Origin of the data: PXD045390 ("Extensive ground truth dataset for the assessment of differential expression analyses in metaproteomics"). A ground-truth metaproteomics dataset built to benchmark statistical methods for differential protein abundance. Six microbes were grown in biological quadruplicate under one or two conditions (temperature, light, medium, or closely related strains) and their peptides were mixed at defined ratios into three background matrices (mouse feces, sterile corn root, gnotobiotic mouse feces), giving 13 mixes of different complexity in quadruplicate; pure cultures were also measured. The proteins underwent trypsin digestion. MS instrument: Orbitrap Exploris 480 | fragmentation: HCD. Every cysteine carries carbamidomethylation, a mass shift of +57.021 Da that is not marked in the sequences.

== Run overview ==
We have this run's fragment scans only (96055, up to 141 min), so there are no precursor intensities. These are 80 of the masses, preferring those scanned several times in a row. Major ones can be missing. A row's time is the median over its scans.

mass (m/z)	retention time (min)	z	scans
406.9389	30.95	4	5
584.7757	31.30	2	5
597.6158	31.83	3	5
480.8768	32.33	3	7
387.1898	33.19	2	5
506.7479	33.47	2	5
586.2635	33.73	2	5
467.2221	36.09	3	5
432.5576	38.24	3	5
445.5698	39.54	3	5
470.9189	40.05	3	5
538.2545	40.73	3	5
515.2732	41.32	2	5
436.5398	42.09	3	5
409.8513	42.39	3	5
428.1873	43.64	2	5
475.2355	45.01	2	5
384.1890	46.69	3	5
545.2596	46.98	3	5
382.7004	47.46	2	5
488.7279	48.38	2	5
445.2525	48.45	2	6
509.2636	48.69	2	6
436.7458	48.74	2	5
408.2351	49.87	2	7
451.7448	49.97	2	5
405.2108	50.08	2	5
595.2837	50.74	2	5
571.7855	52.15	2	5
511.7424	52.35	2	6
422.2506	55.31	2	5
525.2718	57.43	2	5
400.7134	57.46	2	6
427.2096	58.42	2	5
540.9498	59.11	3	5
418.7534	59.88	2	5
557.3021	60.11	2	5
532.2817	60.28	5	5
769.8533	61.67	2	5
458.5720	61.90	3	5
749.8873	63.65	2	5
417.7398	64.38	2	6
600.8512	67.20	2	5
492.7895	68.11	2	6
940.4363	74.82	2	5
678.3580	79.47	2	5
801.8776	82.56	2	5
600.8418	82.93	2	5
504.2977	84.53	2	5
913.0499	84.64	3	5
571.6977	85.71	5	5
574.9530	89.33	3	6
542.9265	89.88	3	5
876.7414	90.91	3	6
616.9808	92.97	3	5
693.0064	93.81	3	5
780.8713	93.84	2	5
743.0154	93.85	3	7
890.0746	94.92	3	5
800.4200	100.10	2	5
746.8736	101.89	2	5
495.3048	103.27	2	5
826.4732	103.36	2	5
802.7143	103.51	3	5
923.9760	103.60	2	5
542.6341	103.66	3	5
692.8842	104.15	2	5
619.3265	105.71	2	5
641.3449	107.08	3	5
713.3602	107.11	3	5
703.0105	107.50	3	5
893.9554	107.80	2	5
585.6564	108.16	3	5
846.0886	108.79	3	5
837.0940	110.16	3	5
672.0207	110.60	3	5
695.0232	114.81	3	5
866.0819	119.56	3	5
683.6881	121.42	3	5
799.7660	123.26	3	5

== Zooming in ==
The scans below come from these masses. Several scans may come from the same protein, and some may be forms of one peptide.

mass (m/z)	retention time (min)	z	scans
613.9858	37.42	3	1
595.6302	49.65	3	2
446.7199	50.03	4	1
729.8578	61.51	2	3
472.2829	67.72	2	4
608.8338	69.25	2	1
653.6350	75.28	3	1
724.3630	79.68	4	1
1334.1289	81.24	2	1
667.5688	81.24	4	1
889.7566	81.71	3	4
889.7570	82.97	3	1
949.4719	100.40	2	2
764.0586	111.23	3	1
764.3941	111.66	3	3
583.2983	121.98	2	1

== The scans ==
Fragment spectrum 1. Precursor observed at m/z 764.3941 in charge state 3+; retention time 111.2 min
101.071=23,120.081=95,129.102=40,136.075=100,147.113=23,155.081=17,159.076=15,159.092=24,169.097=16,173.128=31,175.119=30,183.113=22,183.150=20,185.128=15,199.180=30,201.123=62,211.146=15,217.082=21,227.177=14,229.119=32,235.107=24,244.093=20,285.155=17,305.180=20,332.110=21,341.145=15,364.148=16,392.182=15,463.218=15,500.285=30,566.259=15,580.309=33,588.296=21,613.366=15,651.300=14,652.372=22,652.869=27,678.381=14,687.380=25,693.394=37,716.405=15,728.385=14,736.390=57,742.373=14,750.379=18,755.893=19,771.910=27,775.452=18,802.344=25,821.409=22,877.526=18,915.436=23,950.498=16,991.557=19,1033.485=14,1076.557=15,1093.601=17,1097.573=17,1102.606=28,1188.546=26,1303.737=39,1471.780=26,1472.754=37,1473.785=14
Identified fragments: y1 at 175.119, y4 at 500.285, y6 at 775.452, y8 at 1076.557, y12 at 1471.780, y12(2+) at 736.390, y13(2+) at 771.910, b2 at 201.123, b4 at 463.218, b2-H2O at 183.113, a2 at 173.128, internal-ANV at 285.155, immonium Q at 101.071, immonium F at 120.081, immonium W at 159.092
Potential peptides:
#1 VTFDANVAPGLQWDFKPVER selected as M+2 [fairly confident]
#2 VTFDAN[Deamidated]VAPGLQWDFKPVER selected as M+1 [doubtful]

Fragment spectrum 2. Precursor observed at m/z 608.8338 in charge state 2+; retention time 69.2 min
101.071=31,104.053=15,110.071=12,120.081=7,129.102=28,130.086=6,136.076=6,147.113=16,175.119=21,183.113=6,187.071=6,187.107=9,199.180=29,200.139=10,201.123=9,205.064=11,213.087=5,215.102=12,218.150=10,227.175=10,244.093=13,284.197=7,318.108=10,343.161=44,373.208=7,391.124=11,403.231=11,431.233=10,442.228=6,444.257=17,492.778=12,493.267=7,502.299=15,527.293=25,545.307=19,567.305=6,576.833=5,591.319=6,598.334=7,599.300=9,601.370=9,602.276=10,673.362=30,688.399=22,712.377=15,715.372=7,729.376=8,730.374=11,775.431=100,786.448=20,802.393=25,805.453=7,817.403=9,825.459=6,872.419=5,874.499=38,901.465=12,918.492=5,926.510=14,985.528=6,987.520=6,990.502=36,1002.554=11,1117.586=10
Identified fragments: y1 at 175.119, y3 at 403.231, y4 at 502.299, y5 at 601.370, y6 at 688.399, y7 at 775.431, y8 at 874.499, y9 at 1002.554, y10 at 1117.586, b2 at 215.102, b3 at 343.161, b4 at 442.228, b7 at 715.372, y9-NH3 at 985.528, y9-H2O(2+) at 492.778, y9-NH3(2+) at 493.267, a2 at 187.107, internal-VSSV at 373.208, immonium Q at 101.071
Potential peptides:
#1 VDQVSSVVLDR [confident]
Probably mixed in: LLGM[Oxidation]IQTPATR, 2+, precursor 608.84. Ions: b2 at 227.175, b3 at 284.197, b4 at 431.233, y4 at 444.257, y5 at 545.307, y6 at 673.362, y7 at 786.448, y9 at 990.502

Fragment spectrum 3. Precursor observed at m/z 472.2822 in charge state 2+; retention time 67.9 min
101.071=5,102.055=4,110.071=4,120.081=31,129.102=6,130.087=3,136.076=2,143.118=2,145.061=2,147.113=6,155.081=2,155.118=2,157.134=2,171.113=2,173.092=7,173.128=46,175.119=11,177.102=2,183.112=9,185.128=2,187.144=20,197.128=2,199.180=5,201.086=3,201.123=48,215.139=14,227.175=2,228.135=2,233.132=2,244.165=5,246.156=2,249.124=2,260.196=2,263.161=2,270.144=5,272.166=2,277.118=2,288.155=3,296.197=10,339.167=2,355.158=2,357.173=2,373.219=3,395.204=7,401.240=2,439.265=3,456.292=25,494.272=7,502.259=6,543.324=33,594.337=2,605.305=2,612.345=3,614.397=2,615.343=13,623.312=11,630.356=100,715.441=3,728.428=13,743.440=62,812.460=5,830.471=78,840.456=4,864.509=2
Identified fragments: y1 at 175.119, y2 at 246.156, y4 at 456.292, y5 at 543.324, y5(2+) at 272.166, y6 at 630.356, y7 at 743.440, y8 at 830.471, b2 at 201.123, b4 at 401.240, y4-NH3 at 439.265, y5-H2O(2+) at 263.161, y6-H2O at 612.345, y8-H2O at 812.460, b2-H2O at 183.112, b3-H2O at 296.197, a2 at 173.128, internal-IA-CO at 157.134, internal-IA at 185.128, internal-SIS-H2O at 270.144, internal-SIS at 288.155
Potential peptides:
#1 ISISSPIAR [confident]

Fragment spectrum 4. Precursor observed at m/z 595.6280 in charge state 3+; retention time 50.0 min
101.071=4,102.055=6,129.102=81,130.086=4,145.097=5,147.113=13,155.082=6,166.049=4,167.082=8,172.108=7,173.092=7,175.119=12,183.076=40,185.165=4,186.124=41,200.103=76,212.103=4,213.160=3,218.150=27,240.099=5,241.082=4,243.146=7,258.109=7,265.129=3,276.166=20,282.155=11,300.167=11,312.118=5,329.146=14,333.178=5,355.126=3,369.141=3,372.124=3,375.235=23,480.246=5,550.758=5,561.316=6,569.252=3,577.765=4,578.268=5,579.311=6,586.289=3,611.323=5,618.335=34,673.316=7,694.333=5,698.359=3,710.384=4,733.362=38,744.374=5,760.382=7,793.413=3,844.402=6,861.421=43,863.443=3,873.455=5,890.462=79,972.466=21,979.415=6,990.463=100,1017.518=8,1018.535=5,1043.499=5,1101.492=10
Identified fragments: y1 at 147.113, y14(2+) at 698.359, y1-H2O at 129.102, y1-NH3 at 130.086, b3-NH3 at 372.124, a1 at 101.071, immonium E at 102.055
Potential peptides:
#1 QMEADAAGGKLDHLAEK selected as M+1 [doubtful]

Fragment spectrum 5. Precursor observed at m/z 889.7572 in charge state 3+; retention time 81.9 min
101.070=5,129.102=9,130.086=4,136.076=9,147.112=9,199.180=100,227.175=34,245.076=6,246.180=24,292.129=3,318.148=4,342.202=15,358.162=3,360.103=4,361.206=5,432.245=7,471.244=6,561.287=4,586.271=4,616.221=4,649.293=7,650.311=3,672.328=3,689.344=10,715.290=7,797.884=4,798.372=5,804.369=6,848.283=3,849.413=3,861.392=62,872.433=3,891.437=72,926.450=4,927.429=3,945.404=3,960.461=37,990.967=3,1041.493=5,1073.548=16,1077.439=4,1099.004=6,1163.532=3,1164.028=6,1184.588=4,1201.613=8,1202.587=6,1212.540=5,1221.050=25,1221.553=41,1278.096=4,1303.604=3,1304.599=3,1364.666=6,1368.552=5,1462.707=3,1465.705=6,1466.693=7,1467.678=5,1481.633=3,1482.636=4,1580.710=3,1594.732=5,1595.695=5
Identified fragments: y1 at 147.112, y2 at 246.180, y3 at 361.206, y4 at 432.245, y5 at 561.287, y6 at 689.344, y7 at 804.369, y8 at 861.392, y9 at 960.461, y10 at 1073.548, y11 at 1201.613, y12 at 1364.666, y13 at 1465.705, y16(2+) at 926.450, y17(2+) at 990.967, y18(2+) at 1041.493, y19(2+) at 1099.004, y20(2+) at 1163.532, y21(2+) at 1221.050, b2 at 227.175, b3 at 342.202, b4 at 471.244, b5 at 586.271, b8 at 945.404, y1-H2O at 129.102, y1-NH3 at 130.086, y11-NH3 at 1184.588, y21-NH3(2+) at 1212.540, a2 at 199.180, internal-DE at 245.076, internal-YQ at 292.129, internal-IDE at 358.162, internal-DED at 360.103, immonium Q at 101.070, immonium Y at 136.076, y20(2+)+i at 1164.028, y21(2+)+i at 1221.553
Potential peptides:
#1 LIDEDTEEEKTYQIVGDQEADVK [confident]

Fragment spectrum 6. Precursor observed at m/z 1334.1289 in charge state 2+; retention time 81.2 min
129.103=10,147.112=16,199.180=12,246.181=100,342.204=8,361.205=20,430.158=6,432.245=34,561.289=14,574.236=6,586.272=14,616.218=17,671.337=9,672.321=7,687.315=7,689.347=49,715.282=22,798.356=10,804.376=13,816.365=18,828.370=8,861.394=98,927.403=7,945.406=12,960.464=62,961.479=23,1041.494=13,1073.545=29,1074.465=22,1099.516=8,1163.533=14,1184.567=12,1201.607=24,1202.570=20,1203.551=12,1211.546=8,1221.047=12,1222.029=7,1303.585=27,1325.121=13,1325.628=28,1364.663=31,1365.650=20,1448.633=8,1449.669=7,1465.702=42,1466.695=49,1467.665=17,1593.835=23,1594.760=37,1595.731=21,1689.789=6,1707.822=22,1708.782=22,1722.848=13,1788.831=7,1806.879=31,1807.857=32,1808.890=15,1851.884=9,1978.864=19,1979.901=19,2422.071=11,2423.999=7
Same neutral mass as scan 5, in a different charge state. The peaks in common include that scan's y9, y10, y11, y12, y13, y18(2+), y20(2+) and y21(2+).
Identified fragments: y1 at 147.112, y2 at 246.181, y3 at 361.205, y4 at 432.245, y5 at 561.289, y6 at 689.347, y7 at 804.376, y8 at 861.394, y9 at 960.464, y10 at 1073.545, y11 at 1201.607, y12 at 1364.663, y13 at 1465.702, y14 at 1593.835, y15 at 1722.848, y16 at 1851.884, y18(2+) at 1041.494, y20(2+) at 1163.533, y21(2+) at 1221.047, b3 at 342.204, b5 at 586.272, b6 at 687.315, b7 at 816.365, b8 at 945.406, b9 at 1074.465, b11 at 1303.585, b14 at 1707.822, b15 at 1806.879, b21 at 2422.071, b21(2+) at 1211.546, y1-H2O at 129.103, y6-H2O at 671.337, y6-NH3 at 672.321, y11-NH3 at 1184.567, b7-H2O at 798.356, b8-H2O at 927.403, b12-H2O at 1448.633, b14-H2O at 1689.789, b15-H2O at 1788.831, a2 at 199.180, prec-H2O(2+) at 1325.121, prec-NH3(2+) at 1325.628, internal-GDQE at 430.158, y13+i at 1466.695
Potential peptides:
#1 LIDEDTEEEKTYQIVGDQEADVK [confident]

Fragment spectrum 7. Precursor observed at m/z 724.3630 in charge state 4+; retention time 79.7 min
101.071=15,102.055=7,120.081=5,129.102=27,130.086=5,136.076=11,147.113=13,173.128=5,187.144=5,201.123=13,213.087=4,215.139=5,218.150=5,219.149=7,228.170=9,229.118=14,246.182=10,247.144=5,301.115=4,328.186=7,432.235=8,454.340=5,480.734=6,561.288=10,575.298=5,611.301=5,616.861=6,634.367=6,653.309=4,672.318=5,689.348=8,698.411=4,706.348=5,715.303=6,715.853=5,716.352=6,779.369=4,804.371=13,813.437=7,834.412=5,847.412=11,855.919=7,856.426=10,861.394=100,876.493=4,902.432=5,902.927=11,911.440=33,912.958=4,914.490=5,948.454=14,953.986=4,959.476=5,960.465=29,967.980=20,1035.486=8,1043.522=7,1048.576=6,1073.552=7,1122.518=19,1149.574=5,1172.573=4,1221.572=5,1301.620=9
Relative to scan 5, the neutral mass is about 227.17 Da heavier. Shared peaks include scan 5's y1, y2, y5, y6, y7, y8, y9 and y10. Shifted by that mass: that scan's b2 to 454.340 (b4 here), b4 to 698.411 (b6 here), b5 to 813.437 (b7 here), b8 to 1172.573 (b10 here).
Identified fragments: y1 at 147.113, y2 at 246.182, y5 at 561.288, y6 at 689.348, y7 at 804.371, y8 at 861.394, y9 at 960.465, y9(2+) at 480.734, y10 at 1073.552, b2 at 228.170, b4 at 454.340, b6 at 698.411, b7 at 813.437, b8 at 914.490, b9 at 1043.522, b10 at 1172.573, b11 at 1301.620, b14(2+) at 847.412, b15(2+) at 911.440, b16(2+) at 967.980, y1-H2O at 129.102, y1-NH3 at 130.086, y6-NH3 at 672.318, b12-H2O(2+) at 706.348, b15-H2O(2+) at 902.432, b15-NH3(2+) at 902.927, b16-NH3(2+) at 959.476, internal-GDQ at 301.115, immonium Q at 101.071, immonium E at 102.055, immonium Y at 136.076
Potential peptides:
#1 VKLIDEDTEEEKTYQIVGDQEADVK [confident]
Probably mixed in: DIVSSGAM[Oxidation]QIADAR, 2+, precursor 725.35. Ions: b2 at 229.118, b3 at 328.186, y9 at 948.454, y10 at 1035.486, y11 at 1122.518

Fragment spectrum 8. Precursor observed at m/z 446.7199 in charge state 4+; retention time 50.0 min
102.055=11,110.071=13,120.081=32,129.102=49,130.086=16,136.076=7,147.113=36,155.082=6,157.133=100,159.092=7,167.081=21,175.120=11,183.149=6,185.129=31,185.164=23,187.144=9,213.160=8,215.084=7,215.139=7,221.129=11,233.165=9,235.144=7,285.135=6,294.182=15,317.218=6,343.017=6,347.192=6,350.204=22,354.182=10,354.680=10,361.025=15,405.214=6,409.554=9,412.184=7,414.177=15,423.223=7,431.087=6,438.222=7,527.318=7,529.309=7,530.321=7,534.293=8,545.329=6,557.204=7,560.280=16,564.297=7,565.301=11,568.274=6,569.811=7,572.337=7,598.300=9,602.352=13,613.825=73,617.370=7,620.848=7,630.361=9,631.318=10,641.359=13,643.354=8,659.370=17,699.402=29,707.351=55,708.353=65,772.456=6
Identified fragments: y1 at 147.113, y3 at 347.192, y10(2+) at 534.293, y11(2+) at 569.811, y1-H2O at 129.102, y1-NH3 at 130.086, b5-H2O at 557.204, immonium E at 102.055, immonium H at 110.071
Potential peptides:
#1 QMEADAAGGKLDHLAEK [fairly confident]
Probably mixed in: VLKGENPGDIAVK, 3+, precursor 447.26. Ions: b2 at 213.160, y3 at 317.218, b5 at 527.318, y5 at 545.329, y6 at 602.352, b6 at 641.359, y7 at 699.402

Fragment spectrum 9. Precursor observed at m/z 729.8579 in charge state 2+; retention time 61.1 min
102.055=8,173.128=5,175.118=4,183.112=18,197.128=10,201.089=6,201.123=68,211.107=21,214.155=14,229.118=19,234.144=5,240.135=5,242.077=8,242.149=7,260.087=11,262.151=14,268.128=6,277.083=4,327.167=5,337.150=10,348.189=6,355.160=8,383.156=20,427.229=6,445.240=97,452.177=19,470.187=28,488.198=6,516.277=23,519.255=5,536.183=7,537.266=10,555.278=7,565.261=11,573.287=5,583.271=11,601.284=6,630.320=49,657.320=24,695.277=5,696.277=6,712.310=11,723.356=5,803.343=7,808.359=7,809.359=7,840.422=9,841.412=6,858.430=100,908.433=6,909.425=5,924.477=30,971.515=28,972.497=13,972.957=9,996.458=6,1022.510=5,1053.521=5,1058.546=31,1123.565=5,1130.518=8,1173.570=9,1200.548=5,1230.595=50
Identified fragments: y2 at 234.144, y4 at 348.189, y5 at 445.240, y6 at 516.277, y7 at 630.320, y9 at 858.430, y10 at 971.515, y11 at 1058.546, y12 at 1173.570, y13 at 1230.595, b2 at 229.118, b5 at 488.198, b6 at 601.284, y5-H2O at 427.229, y9-H2O at 840.422, y9-NH3 at 841.412, b2-H2O at 211.107, b3-H2O at 268.128, b4-H2O at 383.156, b5-H2O at 470.187, b6-H2O at 583.271, b7-H2O at 712.310, b10-H2O at 996.458, a1 at 102.055, a2 at 201.123, a6 at 573.287, internal-GDS-H2O at 242.077, internal-GDS at 260.087
Potential peptides:
#1 EVGDSIEVNAPGGSK [confident]
Probably mixed in: VCM[Oxidation]EPGIPDPNSK, 2+, precursor 730.33. Ions: b4 at 536.183, y6 at 657.320, b7 at 803.343, y9 at 924.477, y10 at 1053.521, y11 at 1200.548

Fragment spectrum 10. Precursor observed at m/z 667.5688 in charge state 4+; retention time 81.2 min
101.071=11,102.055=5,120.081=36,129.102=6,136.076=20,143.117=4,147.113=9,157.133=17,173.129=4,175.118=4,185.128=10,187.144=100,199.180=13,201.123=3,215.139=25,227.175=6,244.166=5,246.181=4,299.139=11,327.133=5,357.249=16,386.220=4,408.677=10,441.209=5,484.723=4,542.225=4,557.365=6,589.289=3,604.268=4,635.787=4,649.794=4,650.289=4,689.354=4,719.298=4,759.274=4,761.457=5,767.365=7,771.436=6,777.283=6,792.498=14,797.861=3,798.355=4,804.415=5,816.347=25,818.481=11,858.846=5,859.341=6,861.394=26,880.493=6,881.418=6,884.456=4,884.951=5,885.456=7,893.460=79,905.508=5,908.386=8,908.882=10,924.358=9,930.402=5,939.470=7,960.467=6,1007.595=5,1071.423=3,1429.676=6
The same neutral mass as scan 6, at another charge and at about the same time. The peaks in common include that scan's y1, y2, y6, y8 and y9.
Identified fragments: y1 at 147.113, y2 at 246.181, y6 at 689.354, y8 at 861.394, y9 at 960.467, b2 at 227.175, b13(2+) at 797.861, y1-H2O at 129.102, b7-H2O at 798.355, a2 at 199.180, immonium Q at 101.071, immonium E at 102.055, immonium Y at 136.076
Potential peptides:
#1 LIDEDTEEEKTYQIVGDQEADVK [fairly confident]
Probably mixed in: TLPSRPEAENSGGFSLPIK, 3+, precursor 667.36. Ions: b2 at 215.139, y3 at 357.249, y5 at 557.365, y7 at 761.457, y8 at 818.481, y9 at 905.508

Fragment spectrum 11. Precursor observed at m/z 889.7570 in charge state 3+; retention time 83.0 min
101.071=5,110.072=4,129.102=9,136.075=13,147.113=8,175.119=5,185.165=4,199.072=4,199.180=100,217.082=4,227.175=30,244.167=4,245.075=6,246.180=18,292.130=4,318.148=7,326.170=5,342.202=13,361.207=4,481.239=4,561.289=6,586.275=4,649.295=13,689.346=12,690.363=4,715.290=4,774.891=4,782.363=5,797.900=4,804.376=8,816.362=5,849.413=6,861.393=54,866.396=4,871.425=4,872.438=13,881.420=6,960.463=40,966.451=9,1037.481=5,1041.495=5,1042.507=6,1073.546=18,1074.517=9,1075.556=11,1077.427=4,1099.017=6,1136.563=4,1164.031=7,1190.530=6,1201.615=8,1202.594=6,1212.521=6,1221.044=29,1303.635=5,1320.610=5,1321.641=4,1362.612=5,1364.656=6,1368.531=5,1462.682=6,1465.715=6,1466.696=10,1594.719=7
Same precursor as scan 5. Shared peaks include scan 5's y9, y10, y11, y12, y13, y18(2+), y19(2+) and y21(2+).
Identified fragments: y1 at 147.113, y2 at 246.180, y3 at 361.207, y5 at 561.289, y6 at 689.346, y7 at 804.376, y8 at 861.393, y9 at 960.463, y10 at 1073.546, y11 at 1201.615, y12 at 1364.656, y13 at 1465.715, y18(2+) at 1041.495, y19(2+) at 1099.017, y21(2+) at 1221.044, b2 at 227.175, b3 at 342.202, b5 at 586.275, b7 at 816.362, b13 at 1594.719, y1-H2O at 129.102, y21-NH3(2+) at 1212.521, a2 at 199.180, internal-DT-H2O at 199.072, internal-DT at 217.082, internal-DE at 245.075, internal-YQ at 292.130, immonium Q at 101.071, immonium Y at 136.075
Potential peptides:
#1 LIDEDTEEEKTYQIVGDQEADVK [confident]

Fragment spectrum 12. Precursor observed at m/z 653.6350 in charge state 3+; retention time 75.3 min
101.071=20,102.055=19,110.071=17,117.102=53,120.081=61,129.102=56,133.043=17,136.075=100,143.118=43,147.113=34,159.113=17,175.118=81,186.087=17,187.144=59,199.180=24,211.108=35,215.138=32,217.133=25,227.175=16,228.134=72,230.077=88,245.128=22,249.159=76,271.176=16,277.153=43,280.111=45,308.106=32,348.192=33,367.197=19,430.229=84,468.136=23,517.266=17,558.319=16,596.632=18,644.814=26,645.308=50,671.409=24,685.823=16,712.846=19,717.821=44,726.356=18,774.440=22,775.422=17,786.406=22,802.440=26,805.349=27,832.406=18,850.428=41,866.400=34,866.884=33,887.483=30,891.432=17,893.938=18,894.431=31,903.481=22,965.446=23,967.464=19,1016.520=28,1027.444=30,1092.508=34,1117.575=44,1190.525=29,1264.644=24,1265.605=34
Identified fragments: y1 at 147.113, y4 at 430.229, y5 at 558.319, y6 at 671.409, y8 at 887.483, y9 at 1016.520, y10 at 1117.575, y11 at 1264.644, y12(2+) at 712.846, y14(2+) at 866.400, b2 at 228.134, y1-H2O at 129.102, b2-NH3 at 211.108, b13-NH3(2+) at 805.349, internal-CFC at 468.136, immonium Q at 101.071, immonium E at 102.055, immonium F at 120.081, immonium C(cam) at 133.043
Potential peptides:
#1 VQCFCFTETDLKPGEK [confident]

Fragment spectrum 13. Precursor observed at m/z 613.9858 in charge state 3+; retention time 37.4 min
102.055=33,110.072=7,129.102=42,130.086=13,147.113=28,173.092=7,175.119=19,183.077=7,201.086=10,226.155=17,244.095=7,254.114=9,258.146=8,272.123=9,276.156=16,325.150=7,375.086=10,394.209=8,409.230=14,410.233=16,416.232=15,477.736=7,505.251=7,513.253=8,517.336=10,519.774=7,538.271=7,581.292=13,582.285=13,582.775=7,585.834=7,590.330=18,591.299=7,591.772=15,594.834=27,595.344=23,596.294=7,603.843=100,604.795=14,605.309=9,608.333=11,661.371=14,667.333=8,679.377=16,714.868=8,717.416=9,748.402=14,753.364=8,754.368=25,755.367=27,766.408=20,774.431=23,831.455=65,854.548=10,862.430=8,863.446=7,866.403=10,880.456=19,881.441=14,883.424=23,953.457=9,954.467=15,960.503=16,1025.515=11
Identified fragments: y1 at 147.113, y2 at 276.156, y4 at 517.336, y6 at 717.416, y7 at 774.431, y8 at 831.455, y8(2+) at 416.232, y9 at 960.503, y11(2+) at 581.292, y14(2+) at 714.868, b6 at 608.333, b7 at 679.377, b8 at 766.408, b9 at 880.456, b10(2+) at 505.251, y1-H2O at 129.102, y1-NH3 at 130.086, y2-H2O at 258.146, b4-H2O at 394.209, b6-H2O at 590.330, b7-H2O at 661.371, b8-H2O at 748.402, b9-H2O at 862.430, a1 at 102.055, internal-EGG at 244.095
Potential peptides:
#1 EGPKPVASNEGGAEKIEK [confident]

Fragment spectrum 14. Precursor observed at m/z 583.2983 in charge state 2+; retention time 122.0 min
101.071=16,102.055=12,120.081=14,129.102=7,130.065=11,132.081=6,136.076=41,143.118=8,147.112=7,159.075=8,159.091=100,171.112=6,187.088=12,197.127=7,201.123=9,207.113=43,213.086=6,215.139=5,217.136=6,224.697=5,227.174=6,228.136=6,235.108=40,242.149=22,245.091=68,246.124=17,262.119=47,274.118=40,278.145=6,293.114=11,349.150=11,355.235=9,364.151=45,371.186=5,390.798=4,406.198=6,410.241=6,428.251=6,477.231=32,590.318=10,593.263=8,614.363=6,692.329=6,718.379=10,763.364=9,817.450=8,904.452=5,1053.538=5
Identified fragments: y2 at 262.119, y3 at 349.150, b2 at 235.108, b3 at 364.151, b4 at 477.231, b5 at 590.318, b6 at 718.379, b7 at 817.450, a2 at 207.113, internal-IL at 227.174, internal-QV at 228.136, internal-LQ at 242.149, internal-SW-CO at 246.124, internal-SW at 274.118, internal-YE at 293.114, internal-ILQ at 355.235, internal-YEI at 406.198, internal-LQVS at 428.251, immonium Q at 101.071, immonium E at 102.055, immonium Y at 136.076, immonium W at 159.091
Potential peptides:
#1 AYEILQVSWG [confident]

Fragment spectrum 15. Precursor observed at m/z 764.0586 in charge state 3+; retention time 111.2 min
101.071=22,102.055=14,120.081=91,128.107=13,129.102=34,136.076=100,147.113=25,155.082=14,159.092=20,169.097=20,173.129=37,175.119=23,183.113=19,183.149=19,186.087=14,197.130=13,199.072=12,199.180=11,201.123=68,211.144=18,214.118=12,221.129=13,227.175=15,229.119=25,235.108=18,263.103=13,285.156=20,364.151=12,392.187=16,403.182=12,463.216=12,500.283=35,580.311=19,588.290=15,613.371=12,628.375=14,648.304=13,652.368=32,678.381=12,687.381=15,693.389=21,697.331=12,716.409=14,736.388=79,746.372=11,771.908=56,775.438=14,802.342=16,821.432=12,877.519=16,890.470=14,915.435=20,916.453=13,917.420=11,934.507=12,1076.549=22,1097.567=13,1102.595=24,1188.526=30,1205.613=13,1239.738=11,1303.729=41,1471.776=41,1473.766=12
Identified fragments: y1 at 175.119, y4 at 500.283, y5 at 628.375, y6 at 775.438, y7 at 890.470, y8 at 1076.549, y12 at 1471.776, y12(2+) at 736.388, y13(2+) at 771.908, y14(2+) at 821.432, b2 at 201.123, b4 at 463.216, b6 at 648.304, b2-H2O at 183.113, a2 at 173.129, internal-ANV at 285.156, internal-TFD at 364.151, internal-PGLQWD at 697.331, immonium Q at 101.071, immonium E at 102.055, immonium F at 120.081, immonium W at 159.092
Potential peptides:
#1 VTFDANVAPGLQWDFKPVER selected as M+1 [fairly confident]
#2 VTFDAN[Deamidated]VAPGLQWDFKPVER [doubtful]

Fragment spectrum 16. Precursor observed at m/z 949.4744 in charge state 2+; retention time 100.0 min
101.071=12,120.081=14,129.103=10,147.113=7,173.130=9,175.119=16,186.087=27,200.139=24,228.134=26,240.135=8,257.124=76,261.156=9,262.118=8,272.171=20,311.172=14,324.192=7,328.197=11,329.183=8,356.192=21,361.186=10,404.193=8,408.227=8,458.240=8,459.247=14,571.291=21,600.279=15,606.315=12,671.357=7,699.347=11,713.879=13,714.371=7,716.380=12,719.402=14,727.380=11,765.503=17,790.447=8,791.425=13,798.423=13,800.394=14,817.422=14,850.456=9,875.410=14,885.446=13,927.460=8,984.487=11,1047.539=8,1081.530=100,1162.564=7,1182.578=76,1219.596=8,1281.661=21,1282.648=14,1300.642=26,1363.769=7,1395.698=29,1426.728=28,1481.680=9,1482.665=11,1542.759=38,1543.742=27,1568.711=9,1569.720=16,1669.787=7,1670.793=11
Identified fragments: y1 at 147.113, y2 at 261.156, y3 at 408.227, y4 at 571.291, y6 at 727.380, y7 at 798.423, y8 at 927.460, y9 at 984.487, y10 at 1081.530, y11 at 1182.578, y12 at 1281.661, y13 at 1395.698, y14 at 1542.759, b2 at 186.087, b3 at 257.124, b4 at 356.192, b7 at 716.380, b8 at 817.422, y1-H2O at 129.103, b6-NH3 at 600.279, b7-NH3 at 699.347, b8-NH3 at 800.394, a4 at 328.197, internal-FN at 262.118, internal-VFN at 361.186, immonium Q at 101.071, immonium F at 120.081
Potential peptides:
#1 GQAVFNVTPGEAGVYFNK [confident]
Probably mixed in: NLTSGDFDEQALFFHR, 2+, precursor 948.94. Ions: y1 at 175.119, b2 at 228.134, b3 at 329.183, y3 at 459.247, y4 at 606.315, y5 at 719.402, y8 at 1047.539, y9 at 1162.564, y12 at 1481.680, y13 at 1568.711

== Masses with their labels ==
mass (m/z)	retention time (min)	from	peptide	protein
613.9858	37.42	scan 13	EGPKPVASNEGGAEKIEK	ctaG
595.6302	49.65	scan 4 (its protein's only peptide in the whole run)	QMEADAAGGKLDHLAEK selected as M+1 (only a guess)	Uncharacterized protein (A0A154IBB2), if the peptide is right (rests on one peptide)
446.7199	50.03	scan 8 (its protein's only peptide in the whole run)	QMEADAAGGKLDHLAEK	Uncharacterized protein (A0A154IBB2) (rests on one peptide)
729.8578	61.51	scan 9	EVGDSIEVNAPGGSK	greA
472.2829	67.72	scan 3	ISISSPIAR	greA
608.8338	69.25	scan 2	VDQVSSVVLDR	ctaG
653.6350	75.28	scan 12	VQCFCFTETDLKPGEK	ctaG
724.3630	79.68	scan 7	VKLIDEDTEEEKTYQIVGDQEADVK	greA
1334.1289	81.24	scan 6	LIDEDTEEEKTYQIVGDQEADVK	greA
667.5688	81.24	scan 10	LIDEDTEEEKTYQIVGDQEADVK	greA
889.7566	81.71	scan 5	LIDEDTEEEKTYQIVGDQEADVK	greA
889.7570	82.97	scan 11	LIDEDTEEEKTYQIVGDQEADVK	greA
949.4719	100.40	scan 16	GQAVFNVTPGEAGVYFNK	ctaG
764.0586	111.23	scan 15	VTFDANVAPGLQWDFKPVER selected as M+1	ctaG
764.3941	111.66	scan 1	VTFDANVAPGLQWDFKPVER selected as M+2	ctaG
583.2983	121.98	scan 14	AYEILQVSWG	greA

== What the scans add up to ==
- Scans 1, 2, 12, 13, 15 and 16: 5 peptides of Cytochrome c oxidase assembly protein CtaG (ctaG, Q1MKI3, Rhizobium johnstonii). These scans cover residues 56-66, 70-89, 115-148 and 183-200 of its 202 residues.
- Scans 3, 5, 6, 7, 9, 10, 11 and 14: 5 peptides of Transcription elongation factor GreA (greA, Q1MDR7, Rhizobium johnstonii). These scans cover residues 92-116, 120-128 and 134-158 of its 158 residues.